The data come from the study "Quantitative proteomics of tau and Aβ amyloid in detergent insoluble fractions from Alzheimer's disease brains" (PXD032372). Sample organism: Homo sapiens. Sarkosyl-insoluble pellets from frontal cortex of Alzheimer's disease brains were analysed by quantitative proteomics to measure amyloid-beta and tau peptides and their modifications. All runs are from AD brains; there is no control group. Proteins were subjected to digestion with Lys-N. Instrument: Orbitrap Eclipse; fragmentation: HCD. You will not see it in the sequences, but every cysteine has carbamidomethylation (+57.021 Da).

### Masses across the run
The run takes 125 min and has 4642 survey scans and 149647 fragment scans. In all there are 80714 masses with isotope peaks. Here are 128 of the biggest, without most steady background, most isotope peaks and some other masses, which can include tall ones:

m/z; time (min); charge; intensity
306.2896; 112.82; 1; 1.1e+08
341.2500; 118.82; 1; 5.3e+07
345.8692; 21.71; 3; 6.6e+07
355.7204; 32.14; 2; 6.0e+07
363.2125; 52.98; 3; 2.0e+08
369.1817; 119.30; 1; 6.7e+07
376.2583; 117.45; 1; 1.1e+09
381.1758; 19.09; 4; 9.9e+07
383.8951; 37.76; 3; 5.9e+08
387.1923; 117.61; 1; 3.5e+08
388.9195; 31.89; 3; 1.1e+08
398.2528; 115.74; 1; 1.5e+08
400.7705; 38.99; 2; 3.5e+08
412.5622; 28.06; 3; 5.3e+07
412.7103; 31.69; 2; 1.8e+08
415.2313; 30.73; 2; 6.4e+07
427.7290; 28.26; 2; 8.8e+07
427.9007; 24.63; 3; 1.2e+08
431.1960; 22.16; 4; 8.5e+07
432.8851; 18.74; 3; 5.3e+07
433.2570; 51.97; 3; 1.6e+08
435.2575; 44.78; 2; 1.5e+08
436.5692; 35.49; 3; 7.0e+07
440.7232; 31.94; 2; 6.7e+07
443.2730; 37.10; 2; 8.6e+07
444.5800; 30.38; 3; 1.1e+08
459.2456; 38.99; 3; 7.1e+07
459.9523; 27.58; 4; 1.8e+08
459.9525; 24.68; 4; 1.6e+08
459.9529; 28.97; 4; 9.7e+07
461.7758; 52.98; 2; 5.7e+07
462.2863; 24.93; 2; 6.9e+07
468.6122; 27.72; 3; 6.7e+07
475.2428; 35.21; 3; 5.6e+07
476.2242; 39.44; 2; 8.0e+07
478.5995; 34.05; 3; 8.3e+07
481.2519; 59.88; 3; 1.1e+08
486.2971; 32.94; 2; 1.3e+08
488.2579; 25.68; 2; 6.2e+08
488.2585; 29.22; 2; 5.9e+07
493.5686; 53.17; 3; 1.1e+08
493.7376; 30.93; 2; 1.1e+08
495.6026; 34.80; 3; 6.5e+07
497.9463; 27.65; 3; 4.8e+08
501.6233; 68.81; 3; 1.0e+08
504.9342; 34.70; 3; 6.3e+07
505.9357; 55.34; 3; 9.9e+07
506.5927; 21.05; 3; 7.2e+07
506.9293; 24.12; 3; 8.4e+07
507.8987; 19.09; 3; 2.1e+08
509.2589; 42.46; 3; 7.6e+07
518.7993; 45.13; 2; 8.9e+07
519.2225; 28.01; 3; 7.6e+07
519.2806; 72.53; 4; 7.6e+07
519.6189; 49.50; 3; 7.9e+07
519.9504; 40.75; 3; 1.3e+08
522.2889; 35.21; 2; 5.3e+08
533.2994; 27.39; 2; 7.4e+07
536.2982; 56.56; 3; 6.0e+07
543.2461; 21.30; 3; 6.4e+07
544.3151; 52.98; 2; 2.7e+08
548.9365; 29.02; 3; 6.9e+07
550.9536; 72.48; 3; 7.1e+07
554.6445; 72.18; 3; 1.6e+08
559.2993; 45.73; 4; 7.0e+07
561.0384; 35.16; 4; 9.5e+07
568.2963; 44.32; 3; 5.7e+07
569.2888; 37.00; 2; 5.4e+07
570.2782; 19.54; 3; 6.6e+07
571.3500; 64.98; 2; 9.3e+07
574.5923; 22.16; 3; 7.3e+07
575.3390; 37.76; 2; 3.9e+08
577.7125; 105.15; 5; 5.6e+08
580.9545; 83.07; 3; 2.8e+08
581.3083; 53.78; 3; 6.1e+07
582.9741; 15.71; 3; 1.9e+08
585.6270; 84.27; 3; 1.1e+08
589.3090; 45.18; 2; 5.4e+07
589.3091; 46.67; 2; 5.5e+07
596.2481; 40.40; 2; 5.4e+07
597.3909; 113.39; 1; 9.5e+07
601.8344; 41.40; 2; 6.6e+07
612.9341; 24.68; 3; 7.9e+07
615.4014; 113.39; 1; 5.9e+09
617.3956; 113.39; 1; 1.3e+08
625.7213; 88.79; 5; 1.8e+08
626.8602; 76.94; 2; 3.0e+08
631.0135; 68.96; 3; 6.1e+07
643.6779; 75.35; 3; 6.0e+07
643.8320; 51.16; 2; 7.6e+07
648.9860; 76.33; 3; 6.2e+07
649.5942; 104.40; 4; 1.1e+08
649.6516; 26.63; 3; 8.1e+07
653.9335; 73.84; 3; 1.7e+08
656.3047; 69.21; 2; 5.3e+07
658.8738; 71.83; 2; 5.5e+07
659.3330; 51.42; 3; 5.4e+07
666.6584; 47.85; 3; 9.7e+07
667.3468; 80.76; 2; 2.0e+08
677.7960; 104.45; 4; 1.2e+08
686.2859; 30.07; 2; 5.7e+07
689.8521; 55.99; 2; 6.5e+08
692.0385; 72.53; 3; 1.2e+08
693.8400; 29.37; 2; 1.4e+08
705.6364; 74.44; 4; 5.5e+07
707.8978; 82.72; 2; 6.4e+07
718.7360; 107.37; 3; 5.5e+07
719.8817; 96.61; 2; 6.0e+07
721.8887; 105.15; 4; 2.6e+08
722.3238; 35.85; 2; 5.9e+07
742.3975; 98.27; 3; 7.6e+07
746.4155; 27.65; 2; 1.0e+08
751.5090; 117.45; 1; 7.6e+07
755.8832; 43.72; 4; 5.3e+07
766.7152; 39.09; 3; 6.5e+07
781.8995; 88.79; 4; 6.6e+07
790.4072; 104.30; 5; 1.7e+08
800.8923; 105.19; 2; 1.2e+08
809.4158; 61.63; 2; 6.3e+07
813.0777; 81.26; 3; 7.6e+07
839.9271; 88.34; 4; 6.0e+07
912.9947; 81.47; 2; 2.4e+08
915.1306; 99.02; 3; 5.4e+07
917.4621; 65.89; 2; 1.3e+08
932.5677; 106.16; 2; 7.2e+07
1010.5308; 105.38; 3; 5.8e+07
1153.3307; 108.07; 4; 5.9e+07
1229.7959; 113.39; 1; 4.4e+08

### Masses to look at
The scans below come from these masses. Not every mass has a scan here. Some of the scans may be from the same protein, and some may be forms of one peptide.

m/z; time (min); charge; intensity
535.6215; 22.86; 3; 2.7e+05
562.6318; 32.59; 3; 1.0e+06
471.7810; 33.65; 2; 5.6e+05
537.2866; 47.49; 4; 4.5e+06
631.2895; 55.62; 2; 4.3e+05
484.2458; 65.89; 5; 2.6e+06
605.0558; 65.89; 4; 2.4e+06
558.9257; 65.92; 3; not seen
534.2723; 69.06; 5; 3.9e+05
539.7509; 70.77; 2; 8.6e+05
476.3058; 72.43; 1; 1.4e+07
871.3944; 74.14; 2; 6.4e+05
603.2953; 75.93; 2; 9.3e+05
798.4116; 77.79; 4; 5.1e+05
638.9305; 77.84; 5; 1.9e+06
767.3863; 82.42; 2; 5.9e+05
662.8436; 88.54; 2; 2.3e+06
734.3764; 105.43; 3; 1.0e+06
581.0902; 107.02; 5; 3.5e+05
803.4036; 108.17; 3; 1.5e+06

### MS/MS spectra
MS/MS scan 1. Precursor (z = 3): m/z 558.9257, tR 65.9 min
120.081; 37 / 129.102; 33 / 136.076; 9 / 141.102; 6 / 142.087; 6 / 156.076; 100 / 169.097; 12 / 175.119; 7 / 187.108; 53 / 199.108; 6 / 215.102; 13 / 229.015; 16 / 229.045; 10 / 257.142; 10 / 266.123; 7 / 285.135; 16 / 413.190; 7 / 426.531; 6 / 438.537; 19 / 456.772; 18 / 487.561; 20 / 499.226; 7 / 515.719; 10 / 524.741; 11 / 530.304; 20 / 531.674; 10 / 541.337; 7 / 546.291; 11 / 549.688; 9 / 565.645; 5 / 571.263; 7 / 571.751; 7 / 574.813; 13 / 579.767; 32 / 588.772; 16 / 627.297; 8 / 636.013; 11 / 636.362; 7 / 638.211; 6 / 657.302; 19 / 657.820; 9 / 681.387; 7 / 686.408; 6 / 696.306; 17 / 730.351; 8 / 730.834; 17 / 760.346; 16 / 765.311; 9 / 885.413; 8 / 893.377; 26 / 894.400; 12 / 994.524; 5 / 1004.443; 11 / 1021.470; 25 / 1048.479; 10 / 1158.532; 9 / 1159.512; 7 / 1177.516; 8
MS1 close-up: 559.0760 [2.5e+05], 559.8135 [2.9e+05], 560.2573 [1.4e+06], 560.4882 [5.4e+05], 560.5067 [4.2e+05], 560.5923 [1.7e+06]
Proposed peptides:
* DVFHQYSGREGDKH [very strong, 99%]
Annotated peaks:
156.076	y1
187.108	a2
120.081	Imm-F
579.767	y10-H2O++
487.561	y12+++
657.302	y11++
438.537	y11+++
696.306	b12++
730.834	y12++
285.135	internal-FH
760.346	b13++
588.772	y10++
215.102	b2
524.741	y9++
1048.479	y9
136.076	Imm-Y
1158.532	y10-H2O
885.413	y8
413.190	internal-FHQ
266.123	internal-HQ
1159.512	y10-NH3
499.226	b4

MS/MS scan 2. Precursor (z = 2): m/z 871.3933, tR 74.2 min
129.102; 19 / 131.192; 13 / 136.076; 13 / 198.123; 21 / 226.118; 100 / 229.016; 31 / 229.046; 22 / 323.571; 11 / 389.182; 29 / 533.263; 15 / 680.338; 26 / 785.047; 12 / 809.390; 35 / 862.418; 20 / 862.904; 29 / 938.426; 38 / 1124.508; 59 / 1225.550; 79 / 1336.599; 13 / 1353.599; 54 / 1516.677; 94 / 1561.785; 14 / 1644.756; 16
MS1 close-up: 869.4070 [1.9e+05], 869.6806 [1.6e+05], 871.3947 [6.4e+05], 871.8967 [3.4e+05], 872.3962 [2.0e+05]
Proposed peptides:
* PQYQTWEEFSRAAE [very strong, 99%]
Annotated peaks:
226.118	b2
1516.677	y12
1225.550	y10
1124.508	y9
1353.599	y11
938.426	y8
809.390	y7
389.182	b3
680.338	y6
198.123	a2
1644.756	y13
533.263	y5
136.076	Imm-Y
1336.599	y11-NH3

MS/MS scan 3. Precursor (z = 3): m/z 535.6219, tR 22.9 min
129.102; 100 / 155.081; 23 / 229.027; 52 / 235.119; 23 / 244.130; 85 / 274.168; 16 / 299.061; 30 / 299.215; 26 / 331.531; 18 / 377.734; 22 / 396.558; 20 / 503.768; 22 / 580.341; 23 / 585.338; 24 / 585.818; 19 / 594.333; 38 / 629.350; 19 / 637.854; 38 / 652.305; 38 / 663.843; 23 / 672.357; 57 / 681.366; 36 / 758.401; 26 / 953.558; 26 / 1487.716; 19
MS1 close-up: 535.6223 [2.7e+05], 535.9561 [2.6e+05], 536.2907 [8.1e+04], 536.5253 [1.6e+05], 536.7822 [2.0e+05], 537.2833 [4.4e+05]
Proposed peptides:
* KRLQVEQAPHSSPGA [strong, 90%]
Annotated peaks:
244.130	y3
672.357	b12-H2O++
594.333	b10++
637.854	b11++
652.305	y7
681.366	b12++
953.558	b8
758.401	b14++
585.338	b10-H2O++
235.119	internal-PH
155.081	internal-PG
377.734	b6++
629.350	b11-NH3++
585.818	b10-NH3++

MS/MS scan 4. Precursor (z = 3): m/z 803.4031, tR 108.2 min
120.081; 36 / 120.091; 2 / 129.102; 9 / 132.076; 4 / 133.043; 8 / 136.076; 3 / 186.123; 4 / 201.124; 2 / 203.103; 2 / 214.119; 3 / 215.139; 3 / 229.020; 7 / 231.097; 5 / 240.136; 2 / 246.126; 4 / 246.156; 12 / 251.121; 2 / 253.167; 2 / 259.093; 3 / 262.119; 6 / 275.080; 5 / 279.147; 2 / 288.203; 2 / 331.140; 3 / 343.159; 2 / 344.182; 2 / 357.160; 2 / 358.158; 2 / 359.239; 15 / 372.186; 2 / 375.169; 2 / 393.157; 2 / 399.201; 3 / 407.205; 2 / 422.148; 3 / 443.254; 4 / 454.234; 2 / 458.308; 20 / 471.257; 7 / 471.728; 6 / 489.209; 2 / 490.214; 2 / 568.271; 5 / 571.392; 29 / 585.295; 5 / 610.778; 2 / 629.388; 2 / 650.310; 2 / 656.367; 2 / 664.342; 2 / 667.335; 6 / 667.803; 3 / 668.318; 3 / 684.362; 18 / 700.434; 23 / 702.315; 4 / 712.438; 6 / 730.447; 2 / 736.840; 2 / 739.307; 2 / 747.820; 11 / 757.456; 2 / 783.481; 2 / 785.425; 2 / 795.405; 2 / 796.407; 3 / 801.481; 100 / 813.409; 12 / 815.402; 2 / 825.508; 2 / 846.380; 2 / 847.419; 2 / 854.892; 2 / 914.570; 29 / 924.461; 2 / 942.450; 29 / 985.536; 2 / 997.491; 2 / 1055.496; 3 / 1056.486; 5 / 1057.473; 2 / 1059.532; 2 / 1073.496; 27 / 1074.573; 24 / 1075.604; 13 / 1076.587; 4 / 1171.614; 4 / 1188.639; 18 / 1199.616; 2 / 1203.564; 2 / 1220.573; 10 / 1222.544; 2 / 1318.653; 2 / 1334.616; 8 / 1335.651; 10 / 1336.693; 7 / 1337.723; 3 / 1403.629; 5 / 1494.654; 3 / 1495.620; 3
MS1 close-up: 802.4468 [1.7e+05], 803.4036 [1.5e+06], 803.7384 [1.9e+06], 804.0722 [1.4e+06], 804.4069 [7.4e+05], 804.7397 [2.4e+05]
Proposed peptides:
* KENVNVEEMFNCITELVLRA [very strong, 99%]
Annotated peaks:
801.481	y7
120.081	Imm-F
914.570	y8
942.450	b8
571.392	y5
1073.496	b9
700.434	y6
458.308	y4
684.362	b6
1188.639	y10
359.239	y3
246.156	y2
813.409	b7
747.820	b12++
1220.573	b10
1334.616	b11
133.043	Imm-C(cam)
471.257	b4
262.119	internal-FN
667.335	b6-NH3
471.728	b8++
1056.486	b9-NH3
275.080	internal-NC
231.097	internal-TE
568.271	b5-NH3
585.295	b5
186.123	internal-NV-CO
1171.614	y10-NH3
422.148	internal-FNC
1055.496	b9-H2O
214.119	internal-NV
667.803	b11++
1494.654	b12
259.093	internal-EE
215.139	internal-IT
656.367	a6
454.234	b4-NH3
358.158	internal-VEE
846.380	b14-NH3++
739.307	b12-NH3++
203.103	internal-TE-CO
795.405	b7-H2O
783.481	y7-H2O
343.159	internal-ENV
372.186	b3
344.182	internal-ITE
375.169	internal-CIT
240.136	b2-H2O
407.205	b7++
393.157	internal-MFN
489.209	internal-NCIT
854.892	b14++
357.160	internal-CIT-H2O
610.778	b10++

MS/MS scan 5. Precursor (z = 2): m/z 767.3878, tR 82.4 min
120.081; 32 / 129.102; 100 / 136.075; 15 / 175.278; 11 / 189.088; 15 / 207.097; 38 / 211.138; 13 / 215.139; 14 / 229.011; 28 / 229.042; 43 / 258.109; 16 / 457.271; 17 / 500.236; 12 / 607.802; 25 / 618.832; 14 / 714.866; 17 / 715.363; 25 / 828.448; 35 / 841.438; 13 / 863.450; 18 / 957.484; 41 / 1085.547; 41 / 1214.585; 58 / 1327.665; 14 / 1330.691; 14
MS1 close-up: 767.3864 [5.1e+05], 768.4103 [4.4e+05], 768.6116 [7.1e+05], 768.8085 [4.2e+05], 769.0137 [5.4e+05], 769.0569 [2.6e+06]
Proposed peptides:
* KSAGLEEIEQELTS [very strong, 99%]
Annotated peaks:
1214.585	b11
957.484	b9
1085.547	b10
207.097	y2
828.448	b8
715.363	b7
607.802	b11++
457.271	b5
714.866	b13++
258.109	internal-EQ
189.088	y2-H2O
1327.665	b12
215.139	internal-LT
500.236	internal-EIEQ

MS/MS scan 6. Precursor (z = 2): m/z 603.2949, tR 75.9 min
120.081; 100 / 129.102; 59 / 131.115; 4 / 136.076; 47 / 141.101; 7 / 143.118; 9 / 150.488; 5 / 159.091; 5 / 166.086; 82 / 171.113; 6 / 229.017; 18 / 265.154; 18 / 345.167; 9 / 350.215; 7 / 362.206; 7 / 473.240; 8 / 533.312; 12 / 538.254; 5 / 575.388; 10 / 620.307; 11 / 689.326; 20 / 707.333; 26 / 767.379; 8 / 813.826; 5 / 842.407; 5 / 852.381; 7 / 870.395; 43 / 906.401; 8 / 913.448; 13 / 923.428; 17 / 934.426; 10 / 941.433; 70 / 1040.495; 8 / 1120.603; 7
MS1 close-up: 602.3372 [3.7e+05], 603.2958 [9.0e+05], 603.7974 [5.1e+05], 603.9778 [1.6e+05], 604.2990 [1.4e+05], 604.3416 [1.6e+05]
Proposed peptides:
* KDTQFSYAVF [very strong, 99%]
Annotated peaks:
120.081	Imm-F
166.086	y1
941.433	b8
136.076	Imm-Y
870.395	b7
707.333	b6
689.326	b6-H2O
265.154	y2
923.428	b8-H2O
620.307	b5
345.167	b6-H2O++
143.118	internal-AV-CO
1040.495	b9
473.240	b4
852.381	b7-H2O
171.113	internal-AV
842.407	a7

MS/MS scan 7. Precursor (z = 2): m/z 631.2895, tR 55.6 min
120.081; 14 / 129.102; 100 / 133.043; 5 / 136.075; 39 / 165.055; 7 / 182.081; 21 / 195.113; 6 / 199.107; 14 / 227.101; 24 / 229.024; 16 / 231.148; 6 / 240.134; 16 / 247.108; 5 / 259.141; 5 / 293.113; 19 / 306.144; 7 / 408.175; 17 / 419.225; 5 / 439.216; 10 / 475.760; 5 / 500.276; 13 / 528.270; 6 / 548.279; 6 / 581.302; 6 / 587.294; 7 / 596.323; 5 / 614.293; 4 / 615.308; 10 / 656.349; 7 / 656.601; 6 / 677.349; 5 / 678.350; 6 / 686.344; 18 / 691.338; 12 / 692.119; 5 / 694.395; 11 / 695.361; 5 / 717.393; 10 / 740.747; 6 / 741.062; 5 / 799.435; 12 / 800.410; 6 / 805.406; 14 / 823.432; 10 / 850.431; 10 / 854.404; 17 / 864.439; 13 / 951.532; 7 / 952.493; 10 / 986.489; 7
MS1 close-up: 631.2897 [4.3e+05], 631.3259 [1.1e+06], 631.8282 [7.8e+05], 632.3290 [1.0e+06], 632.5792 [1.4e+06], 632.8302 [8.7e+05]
Proposed peptides:
* KNVADYYPEY [strong, 90%]
Annotated peaks:
136.075	Imm-Y
182.081	y1
293.113	y2-H2O
854.404	b7
408.175	y3
691.338	b6
528.270	b5

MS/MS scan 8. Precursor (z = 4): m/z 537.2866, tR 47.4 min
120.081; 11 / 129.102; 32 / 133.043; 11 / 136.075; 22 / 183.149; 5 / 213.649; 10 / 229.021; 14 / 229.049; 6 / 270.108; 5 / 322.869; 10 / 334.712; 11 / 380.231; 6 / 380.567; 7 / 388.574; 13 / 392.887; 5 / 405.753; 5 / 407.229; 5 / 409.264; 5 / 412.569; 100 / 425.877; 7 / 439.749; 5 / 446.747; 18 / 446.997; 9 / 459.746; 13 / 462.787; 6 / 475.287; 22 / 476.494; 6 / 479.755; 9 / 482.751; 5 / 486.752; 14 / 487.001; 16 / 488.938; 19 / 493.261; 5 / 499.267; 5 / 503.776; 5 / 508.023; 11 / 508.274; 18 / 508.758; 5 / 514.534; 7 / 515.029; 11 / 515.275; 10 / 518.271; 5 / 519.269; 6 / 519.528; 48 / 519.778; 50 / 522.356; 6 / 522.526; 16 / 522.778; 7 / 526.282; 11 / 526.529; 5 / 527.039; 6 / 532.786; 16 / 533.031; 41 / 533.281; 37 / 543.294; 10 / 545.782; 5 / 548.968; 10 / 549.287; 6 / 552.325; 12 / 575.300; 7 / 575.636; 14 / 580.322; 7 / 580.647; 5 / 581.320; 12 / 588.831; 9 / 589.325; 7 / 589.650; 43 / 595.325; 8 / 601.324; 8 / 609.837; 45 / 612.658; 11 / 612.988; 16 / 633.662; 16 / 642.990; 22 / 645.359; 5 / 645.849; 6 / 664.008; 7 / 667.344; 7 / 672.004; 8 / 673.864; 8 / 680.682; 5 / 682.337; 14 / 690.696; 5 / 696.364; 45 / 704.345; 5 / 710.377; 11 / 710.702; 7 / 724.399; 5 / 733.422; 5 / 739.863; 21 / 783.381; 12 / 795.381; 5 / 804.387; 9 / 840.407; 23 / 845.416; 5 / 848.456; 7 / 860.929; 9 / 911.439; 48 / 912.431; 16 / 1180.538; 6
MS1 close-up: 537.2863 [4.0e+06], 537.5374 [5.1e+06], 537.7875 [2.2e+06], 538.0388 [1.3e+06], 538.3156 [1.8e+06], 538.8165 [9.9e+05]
Proposed peptides:
* RLRLEAARPGDAGTYRCLA [very strong, 99%]
Annotated peaks:
412.569	b11+++
911.439	y8
609.837	b11-NH3++
533.031	prec-NH3++++
533.281	prec-NH3++++ isotope
840.407	y7
475.287	b8-NH3++
136.075	Imm-Y
739.863	y14++
488.938	b14+++
532.786	prec-H2O++++
682.337	y5
552.325	b10-NH3++
783.381	y6
133.043	Imm-C(cam)
334.712	b5++
543.294	b15+++
322.869	b8+++
213.649	b3++
860.929	y16++
804.387	y15++
673.864	b13-NH3++
595.325	b16+++
664.008	y18+++
522.356	b4-NH3
519.269	y4
1180.538	y11
409.264	b3-NH3
270.108	internal-PGD
704.345	y13++
645.359	b12-NH3++
405.753	b7++
795.381	y15-H2O++
724.399	b14-NH3++

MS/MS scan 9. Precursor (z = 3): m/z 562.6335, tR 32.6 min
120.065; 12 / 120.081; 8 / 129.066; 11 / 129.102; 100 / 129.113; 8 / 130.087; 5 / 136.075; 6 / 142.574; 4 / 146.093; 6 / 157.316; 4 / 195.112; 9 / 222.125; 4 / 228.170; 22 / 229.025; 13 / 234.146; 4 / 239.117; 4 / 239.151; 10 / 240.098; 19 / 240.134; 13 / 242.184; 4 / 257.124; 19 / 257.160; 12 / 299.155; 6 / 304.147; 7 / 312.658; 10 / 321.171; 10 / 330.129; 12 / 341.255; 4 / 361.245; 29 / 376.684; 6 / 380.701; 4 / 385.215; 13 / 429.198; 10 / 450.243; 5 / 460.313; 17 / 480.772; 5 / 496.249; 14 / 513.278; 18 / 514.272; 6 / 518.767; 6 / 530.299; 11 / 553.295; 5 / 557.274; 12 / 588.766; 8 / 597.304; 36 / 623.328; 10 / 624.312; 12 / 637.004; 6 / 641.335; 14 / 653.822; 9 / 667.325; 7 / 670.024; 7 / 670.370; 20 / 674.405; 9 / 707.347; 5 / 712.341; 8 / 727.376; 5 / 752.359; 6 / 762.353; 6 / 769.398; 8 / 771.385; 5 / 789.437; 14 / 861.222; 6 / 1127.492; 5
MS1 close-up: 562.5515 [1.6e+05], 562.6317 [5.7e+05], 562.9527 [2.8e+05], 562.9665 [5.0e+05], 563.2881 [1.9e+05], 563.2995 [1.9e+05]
Proposed peptides:
* KQQQQQQN[Deamidated]DVVKLT [very strong, 98%]
Annotated peaks:
361.245	y3
513.278	b4
460.313	y4
641.335	b5
789.437	y7
496.249	b4-NH3
240.134	b2-NH3
385.215	b3
120.065	y1
330.129	internal-N[Deamidated]DV
624.312	b5-NH3
257.160	b2
312.658	b5-NH3++
429.198	internal-N[Deamidated]DVV
623.328	b5-H2O
239.151	b2-H2O
321.171	b5++
674.405	y6
769.398	b6
120.081	b2-H2O++
752.359	b6-NH3
514.272	y9-H2O++
376.684	b6-NH3++
1127.492	b9
727.376	b12++
450.243	y8-H2O++
341.255	internal-VKL

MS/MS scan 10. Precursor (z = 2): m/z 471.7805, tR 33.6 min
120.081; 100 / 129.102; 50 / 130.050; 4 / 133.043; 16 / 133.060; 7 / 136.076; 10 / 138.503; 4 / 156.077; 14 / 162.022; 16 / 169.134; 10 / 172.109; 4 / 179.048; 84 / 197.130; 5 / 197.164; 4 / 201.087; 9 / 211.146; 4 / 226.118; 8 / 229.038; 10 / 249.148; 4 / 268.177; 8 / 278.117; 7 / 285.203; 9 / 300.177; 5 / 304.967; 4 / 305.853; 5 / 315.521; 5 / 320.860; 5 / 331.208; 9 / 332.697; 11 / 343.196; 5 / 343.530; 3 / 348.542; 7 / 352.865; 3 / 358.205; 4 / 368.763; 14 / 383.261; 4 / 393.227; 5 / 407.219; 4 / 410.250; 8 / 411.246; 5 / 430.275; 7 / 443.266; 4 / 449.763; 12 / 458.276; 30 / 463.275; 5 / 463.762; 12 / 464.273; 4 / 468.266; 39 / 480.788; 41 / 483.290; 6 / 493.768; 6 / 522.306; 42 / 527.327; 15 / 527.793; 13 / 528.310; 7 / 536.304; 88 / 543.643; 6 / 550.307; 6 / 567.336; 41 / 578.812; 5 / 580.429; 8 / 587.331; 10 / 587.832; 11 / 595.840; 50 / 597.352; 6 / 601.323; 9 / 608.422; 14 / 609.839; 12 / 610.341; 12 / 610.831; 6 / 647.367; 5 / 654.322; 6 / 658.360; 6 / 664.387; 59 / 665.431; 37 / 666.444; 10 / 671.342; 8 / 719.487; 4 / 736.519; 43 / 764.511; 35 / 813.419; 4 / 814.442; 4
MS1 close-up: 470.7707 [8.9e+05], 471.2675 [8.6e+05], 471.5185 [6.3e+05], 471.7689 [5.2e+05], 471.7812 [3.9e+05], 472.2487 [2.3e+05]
Proposed peptides:
* KRPLLGVC [strong, 90%]
Annotated peaks:
179.048	y1
736.519	a7
764.511	b7
133.043	Imm-C(cam)
608.422	b5
285.203	b2
268.177	b2-NH3
580.429	a5
278.117	y2
658.360	y6

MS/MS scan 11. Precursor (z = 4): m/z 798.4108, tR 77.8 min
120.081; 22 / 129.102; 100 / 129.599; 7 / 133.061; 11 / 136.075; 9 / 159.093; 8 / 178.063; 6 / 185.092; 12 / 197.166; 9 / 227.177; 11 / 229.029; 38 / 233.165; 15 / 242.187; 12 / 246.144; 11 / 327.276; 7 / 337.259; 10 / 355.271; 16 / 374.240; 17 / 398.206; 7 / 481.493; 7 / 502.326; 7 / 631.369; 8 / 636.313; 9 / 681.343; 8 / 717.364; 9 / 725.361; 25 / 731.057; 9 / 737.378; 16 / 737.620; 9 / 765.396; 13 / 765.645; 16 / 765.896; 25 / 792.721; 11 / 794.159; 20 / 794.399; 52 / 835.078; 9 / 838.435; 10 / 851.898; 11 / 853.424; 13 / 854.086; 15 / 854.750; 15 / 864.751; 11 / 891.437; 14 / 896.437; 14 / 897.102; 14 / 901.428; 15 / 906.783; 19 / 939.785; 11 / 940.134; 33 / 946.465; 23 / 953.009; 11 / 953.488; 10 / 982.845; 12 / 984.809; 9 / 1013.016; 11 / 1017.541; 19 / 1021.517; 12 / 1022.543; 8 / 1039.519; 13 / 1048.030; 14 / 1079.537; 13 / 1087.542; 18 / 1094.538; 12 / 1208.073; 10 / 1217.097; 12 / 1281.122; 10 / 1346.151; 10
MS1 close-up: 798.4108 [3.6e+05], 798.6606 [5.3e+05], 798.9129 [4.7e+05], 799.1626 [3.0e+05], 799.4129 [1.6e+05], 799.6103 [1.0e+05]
Proposed peptides:
* KLLFEGAGSNPGDKTLEDRFFEHEVKLN [very strong, 99%]
Annotated peaks:
725.361	y18+++
120.081	Imm-F
794.159	prec-NH3++++
906.783	b24+++
1017.541	b10
1087.542	y18++
374.240	y3
355.271	b3
854.086	y23+++
897.102	y24+++
1079.537	b20-H2O++
1021.517	y27+++
242.187	b2
133.061	y1
246.144	y2
953.009	y15++
939.785	b25+++
337.259	b3-H2O
838.435	y13++
1208.073	y21-NH3++
835.078	y22+++
717.364	y11++
398.206	internal-PGDK
327.276	a3

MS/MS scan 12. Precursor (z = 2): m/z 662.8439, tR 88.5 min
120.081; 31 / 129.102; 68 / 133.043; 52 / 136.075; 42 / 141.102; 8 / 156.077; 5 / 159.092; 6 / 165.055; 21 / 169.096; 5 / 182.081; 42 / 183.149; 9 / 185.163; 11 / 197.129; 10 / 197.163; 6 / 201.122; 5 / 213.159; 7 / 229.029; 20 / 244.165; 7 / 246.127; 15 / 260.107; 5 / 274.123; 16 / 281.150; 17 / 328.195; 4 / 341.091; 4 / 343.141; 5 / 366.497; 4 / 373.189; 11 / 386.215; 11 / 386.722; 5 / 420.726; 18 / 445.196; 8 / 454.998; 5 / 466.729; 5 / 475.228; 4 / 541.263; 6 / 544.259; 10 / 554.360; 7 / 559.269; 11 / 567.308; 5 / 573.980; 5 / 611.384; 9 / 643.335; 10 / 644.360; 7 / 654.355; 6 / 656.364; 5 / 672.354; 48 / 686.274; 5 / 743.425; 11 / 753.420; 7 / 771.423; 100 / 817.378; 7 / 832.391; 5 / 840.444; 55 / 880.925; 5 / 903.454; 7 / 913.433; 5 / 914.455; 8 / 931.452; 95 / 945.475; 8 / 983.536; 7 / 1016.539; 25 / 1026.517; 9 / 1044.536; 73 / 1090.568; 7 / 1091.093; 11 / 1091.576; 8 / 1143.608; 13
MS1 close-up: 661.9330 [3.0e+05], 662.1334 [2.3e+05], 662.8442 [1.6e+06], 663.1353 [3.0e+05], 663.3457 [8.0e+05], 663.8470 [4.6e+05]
Proposed peptides:
* KVTDDLVCLVY [very strong, 99%]
Annotated peaks:
771.423	b7
931.452	b8
1044.536	b9
133.043	Imm-C(cam)
672.354	b6
136.075	Imm-Y
182.081	y1
1016.539	a9
281.150	y2
274.123	internal-CL
246.127	internal-CL-CO
1143.608	b10
386.215	b7++
373.189	internal-LVC
559.269	b5
185.163	internal-LV-CO
743.425	a7
1026.517	b9-H2O
213.159	internal-LV
903.454	a8
644.360	a6
541.263	b5-H2O
913.433	b8-H2O
260.107	internal-VC
201.122	internal-VT

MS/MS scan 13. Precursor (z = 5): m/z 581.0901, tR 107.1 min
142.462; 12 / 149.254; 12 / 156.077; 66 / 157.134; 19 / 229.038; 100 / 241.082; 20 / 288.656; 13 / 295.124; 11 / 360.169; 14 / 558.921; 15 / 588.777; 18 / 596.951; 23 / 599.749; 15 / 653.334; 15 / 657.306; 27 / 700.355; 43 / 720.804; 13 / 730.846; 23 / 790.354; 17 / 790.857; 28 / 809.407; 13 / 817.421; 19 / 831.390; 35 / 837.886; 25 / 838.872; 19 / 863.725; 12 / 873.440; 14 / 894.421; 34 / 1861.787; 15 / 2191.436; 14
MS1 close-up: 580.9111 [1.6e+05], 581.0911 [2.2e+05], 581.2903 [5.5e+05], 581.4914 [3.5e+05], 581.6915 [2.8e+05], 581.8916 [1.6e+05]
Compared with scan 1, the neutral mass is about 1226.66 Da heavier. The peaks in common include scan 1's y1, y10++, y11++ and y12++.
Proposed peptides:
* [Acetyl]-SELEKAMVALIDVFHQYSGREGDKH [strong, 90%]
Annotated peaks:
156.077	y1
700.355	b6
831.390	b7
894.421	y15++
657.306	y11++
837.886	y14++
730.846	y12++
241.082	b2-H2O
588.777	y10++
558.921	y14+++
873.440	b23+++

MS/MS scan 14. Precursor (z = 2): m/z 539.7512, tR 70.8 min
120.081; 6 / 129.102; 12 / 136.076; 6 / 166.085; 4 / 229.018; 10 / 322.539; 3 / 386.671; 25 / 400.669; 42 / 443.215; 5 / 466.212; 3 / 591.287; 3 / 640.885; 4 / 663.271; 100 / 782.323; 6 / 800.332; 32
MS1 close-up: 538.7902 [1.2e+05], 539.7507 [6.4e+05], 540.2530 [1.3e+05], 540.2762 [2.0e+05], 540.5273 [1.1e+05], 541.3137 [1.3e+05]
Proposed peptides:
* [Acetyl]-ARDYDHLF [strong, 90%]
Annotated peaks:
663.271	b5
400.669	b6++
800.332	b6
120.081	Imm-F
136.076	Imm-Y
782.323	b6-H2O
166.085	y1

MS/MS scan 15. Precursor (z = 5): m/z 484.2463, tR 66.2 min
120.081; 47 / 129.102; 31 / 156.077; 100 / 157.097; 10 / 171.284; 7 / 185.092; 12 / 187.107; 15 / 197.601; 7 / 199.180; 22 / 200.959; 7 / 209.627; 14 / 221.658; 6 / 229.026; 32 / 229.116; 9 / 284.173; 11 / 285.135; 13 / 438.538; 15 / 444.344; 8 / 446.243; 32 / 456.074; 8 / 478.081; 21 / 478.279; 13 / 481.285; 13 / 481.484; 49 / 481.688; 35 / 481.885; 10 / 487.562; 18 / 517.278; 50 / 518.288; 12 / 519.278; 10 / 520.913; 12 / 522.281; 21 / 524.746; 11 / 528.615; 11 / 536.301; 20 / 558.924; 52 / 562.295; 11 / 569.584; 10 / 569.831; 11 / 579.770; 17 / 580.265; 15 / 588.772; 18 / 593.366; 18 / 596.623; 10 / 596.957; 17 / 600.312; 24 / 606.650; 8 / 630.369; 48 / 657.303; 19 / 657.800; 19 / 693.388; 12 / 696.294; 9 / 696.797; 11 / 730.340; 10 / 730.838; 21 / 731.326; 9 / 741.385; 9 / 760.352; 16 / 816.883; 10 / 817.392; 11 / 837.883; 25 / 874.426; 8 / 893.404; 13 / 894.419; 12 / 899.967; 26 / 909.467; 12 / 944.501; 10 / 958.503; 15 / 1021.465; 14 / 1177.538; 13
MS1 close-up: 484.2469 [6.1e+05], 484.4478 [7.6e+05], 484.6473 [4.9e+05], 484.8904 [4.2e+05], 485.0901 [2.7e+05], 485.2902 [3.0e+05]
Against scan 1, the neutral mass is about 742.44 Da heavier. The peaks in common include scan 1's y1, y9++, y10++, y11++, y11+++, y12++ and y12+++.
Proposed peptides:
* KAM[Oxidation]VALIDVFHQYSGREGDKH [very strong, 99%]
Annotated peaks:
156.077	y1
558.924	y14+++
517.278	b5
630.369	b6
120.081	Imm-F
446.243	b4
837.883	y14++
730.838	y12++
657.800	y11++ isotope
657.303	y11++
588.772	y10++
487.562	y12+++
596.957	y15+++ isotope
579.770	y10-H2O++
580.265	y10-NH3++
438.538	y11+++
285.135	internal-FH
894.419	y15++
284.173	y2
524.746	y9++
596.623	y15+++

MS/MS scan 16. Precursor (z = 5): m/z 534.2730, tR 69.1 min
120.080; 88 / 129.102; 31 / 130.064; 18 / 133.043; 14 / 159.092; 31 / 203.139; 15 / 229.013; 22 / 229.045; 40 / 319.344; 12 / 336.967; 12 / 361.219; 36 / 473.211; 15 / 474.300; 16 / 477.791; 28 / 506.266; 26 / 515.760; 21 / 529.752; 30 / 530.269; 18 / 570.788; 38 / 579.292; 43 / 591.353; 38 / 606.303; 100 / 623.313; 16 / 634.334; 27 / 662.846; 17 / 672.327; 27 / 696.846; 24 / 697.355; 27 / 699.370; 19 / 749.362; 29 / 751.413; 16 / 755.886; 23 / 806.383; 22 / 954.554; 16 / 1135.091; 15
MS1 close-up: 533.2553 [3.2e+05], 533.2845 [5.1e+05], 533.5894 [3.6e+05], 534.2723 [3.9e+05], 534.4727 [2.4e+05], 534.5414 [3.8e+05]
Proposed peptides:
* KEQECRNIVWIAECIAQRHRA [strong, 90%]
Annotated peaks:
606.303	y10++
579.292	b9++
570.788	y9++
159.092	Imm-W
529.752	b8++
672.327	b10++
506.266	y8++
755.886	y12++
662.846	y11++
473.211	b7++
133.043	Imm-C(cam)

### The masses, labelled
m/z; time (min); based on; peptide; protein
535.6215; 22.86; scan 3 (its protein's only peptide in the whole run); KRLQVEQAPHSSPGA; HDDC3 (rests on one peptide)
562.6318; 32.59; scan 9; KQQQQQQN[Deamidated]DVVKLT; RAB35
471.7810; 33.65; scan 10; KRPLLGVC; BCAS3
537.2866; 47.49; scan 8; RLRLEAARPGDAGTYRCLA; IGSF8
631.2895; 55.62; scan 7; KNVADYYPEY; ATP6V0D1
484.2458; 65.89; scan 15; KAM[Oxidation]VALIDVFHQYSGREGDKH; S100B
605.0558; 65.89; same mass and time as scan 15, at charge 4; KAM[Oxidation]VALIDVFHQYSGREGDKH; S100B
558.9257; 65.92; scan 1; DVFHQYSGREGDKH; S100B
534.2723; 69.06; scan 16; KEQECRNIVWIAECIAQRHRA; ATP6V0D1
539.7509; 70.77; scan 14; [Acetyl]-ARDYDHLF; RAB35
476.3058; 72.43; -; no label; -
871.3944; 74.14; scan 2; PQYQTWEEFSRAAE; SRP9
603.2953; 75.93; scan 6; KDTQFSYAVF; IGSF8
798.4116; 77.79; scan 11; KLLFEGAGSNPGDKTLEDRFFEHEVKLN; ATP6V0D1
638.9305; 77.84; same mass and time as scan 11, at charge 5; KLLFEGAGSNPGDKTLEDRFFEHEVKLN; ATP6V0D1
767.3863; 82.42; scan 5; KSAGLEEIEQELTS; BCAS3
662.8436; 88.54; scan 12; KVTDDLVCLVY; SRP9
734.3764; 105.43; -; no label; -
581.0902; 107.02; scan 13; [Acetyl]-SELEKAMVALIDVFHQYSGREGDKH; S100B
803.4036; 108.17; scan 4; KENVNVEEMFNCITELVLRA; RAB35

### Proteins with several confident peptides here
- Scans 1, 13 and 15: 3 peptides of Protein S100-B (S100B, P04271). These scans cover residues 2-26 of its 92 residues.
- Scans 2 and 12: 2 peptides of Signal recognition particle 9 kDa protein (SRP9, P49458). These scans cover residues 2-15 and 41-51 of its 86 residues.
- Scans 4, 9 and 14: 3 peptides of Ras-related protein Rab-35 (RAB35, Q15286). These scans cover residues 2-9, 152-171 and 178-191 of its 201 residues.
- Scans 5 and 10: 2 peptides of BCAS3 microtubule associated cell migration factor (BCAS3, Q9H6U6). These scans cover residues 145-152 and 460-473 of its 928 residues.
- Scans 6 and 8: 2 peptides of Immunoglobulin superfamily member 8 (IGSF8, Q969P0). These scans cover residues 82-91 and 390-408 of its 613 residues.
- Scans 7, 11 and 16: 3 peptides of V-type proton ATPase subunit d 1 (ATP6V0D1, P61421). These scans cover residues 265-302 and 322-342 of its 351 residues.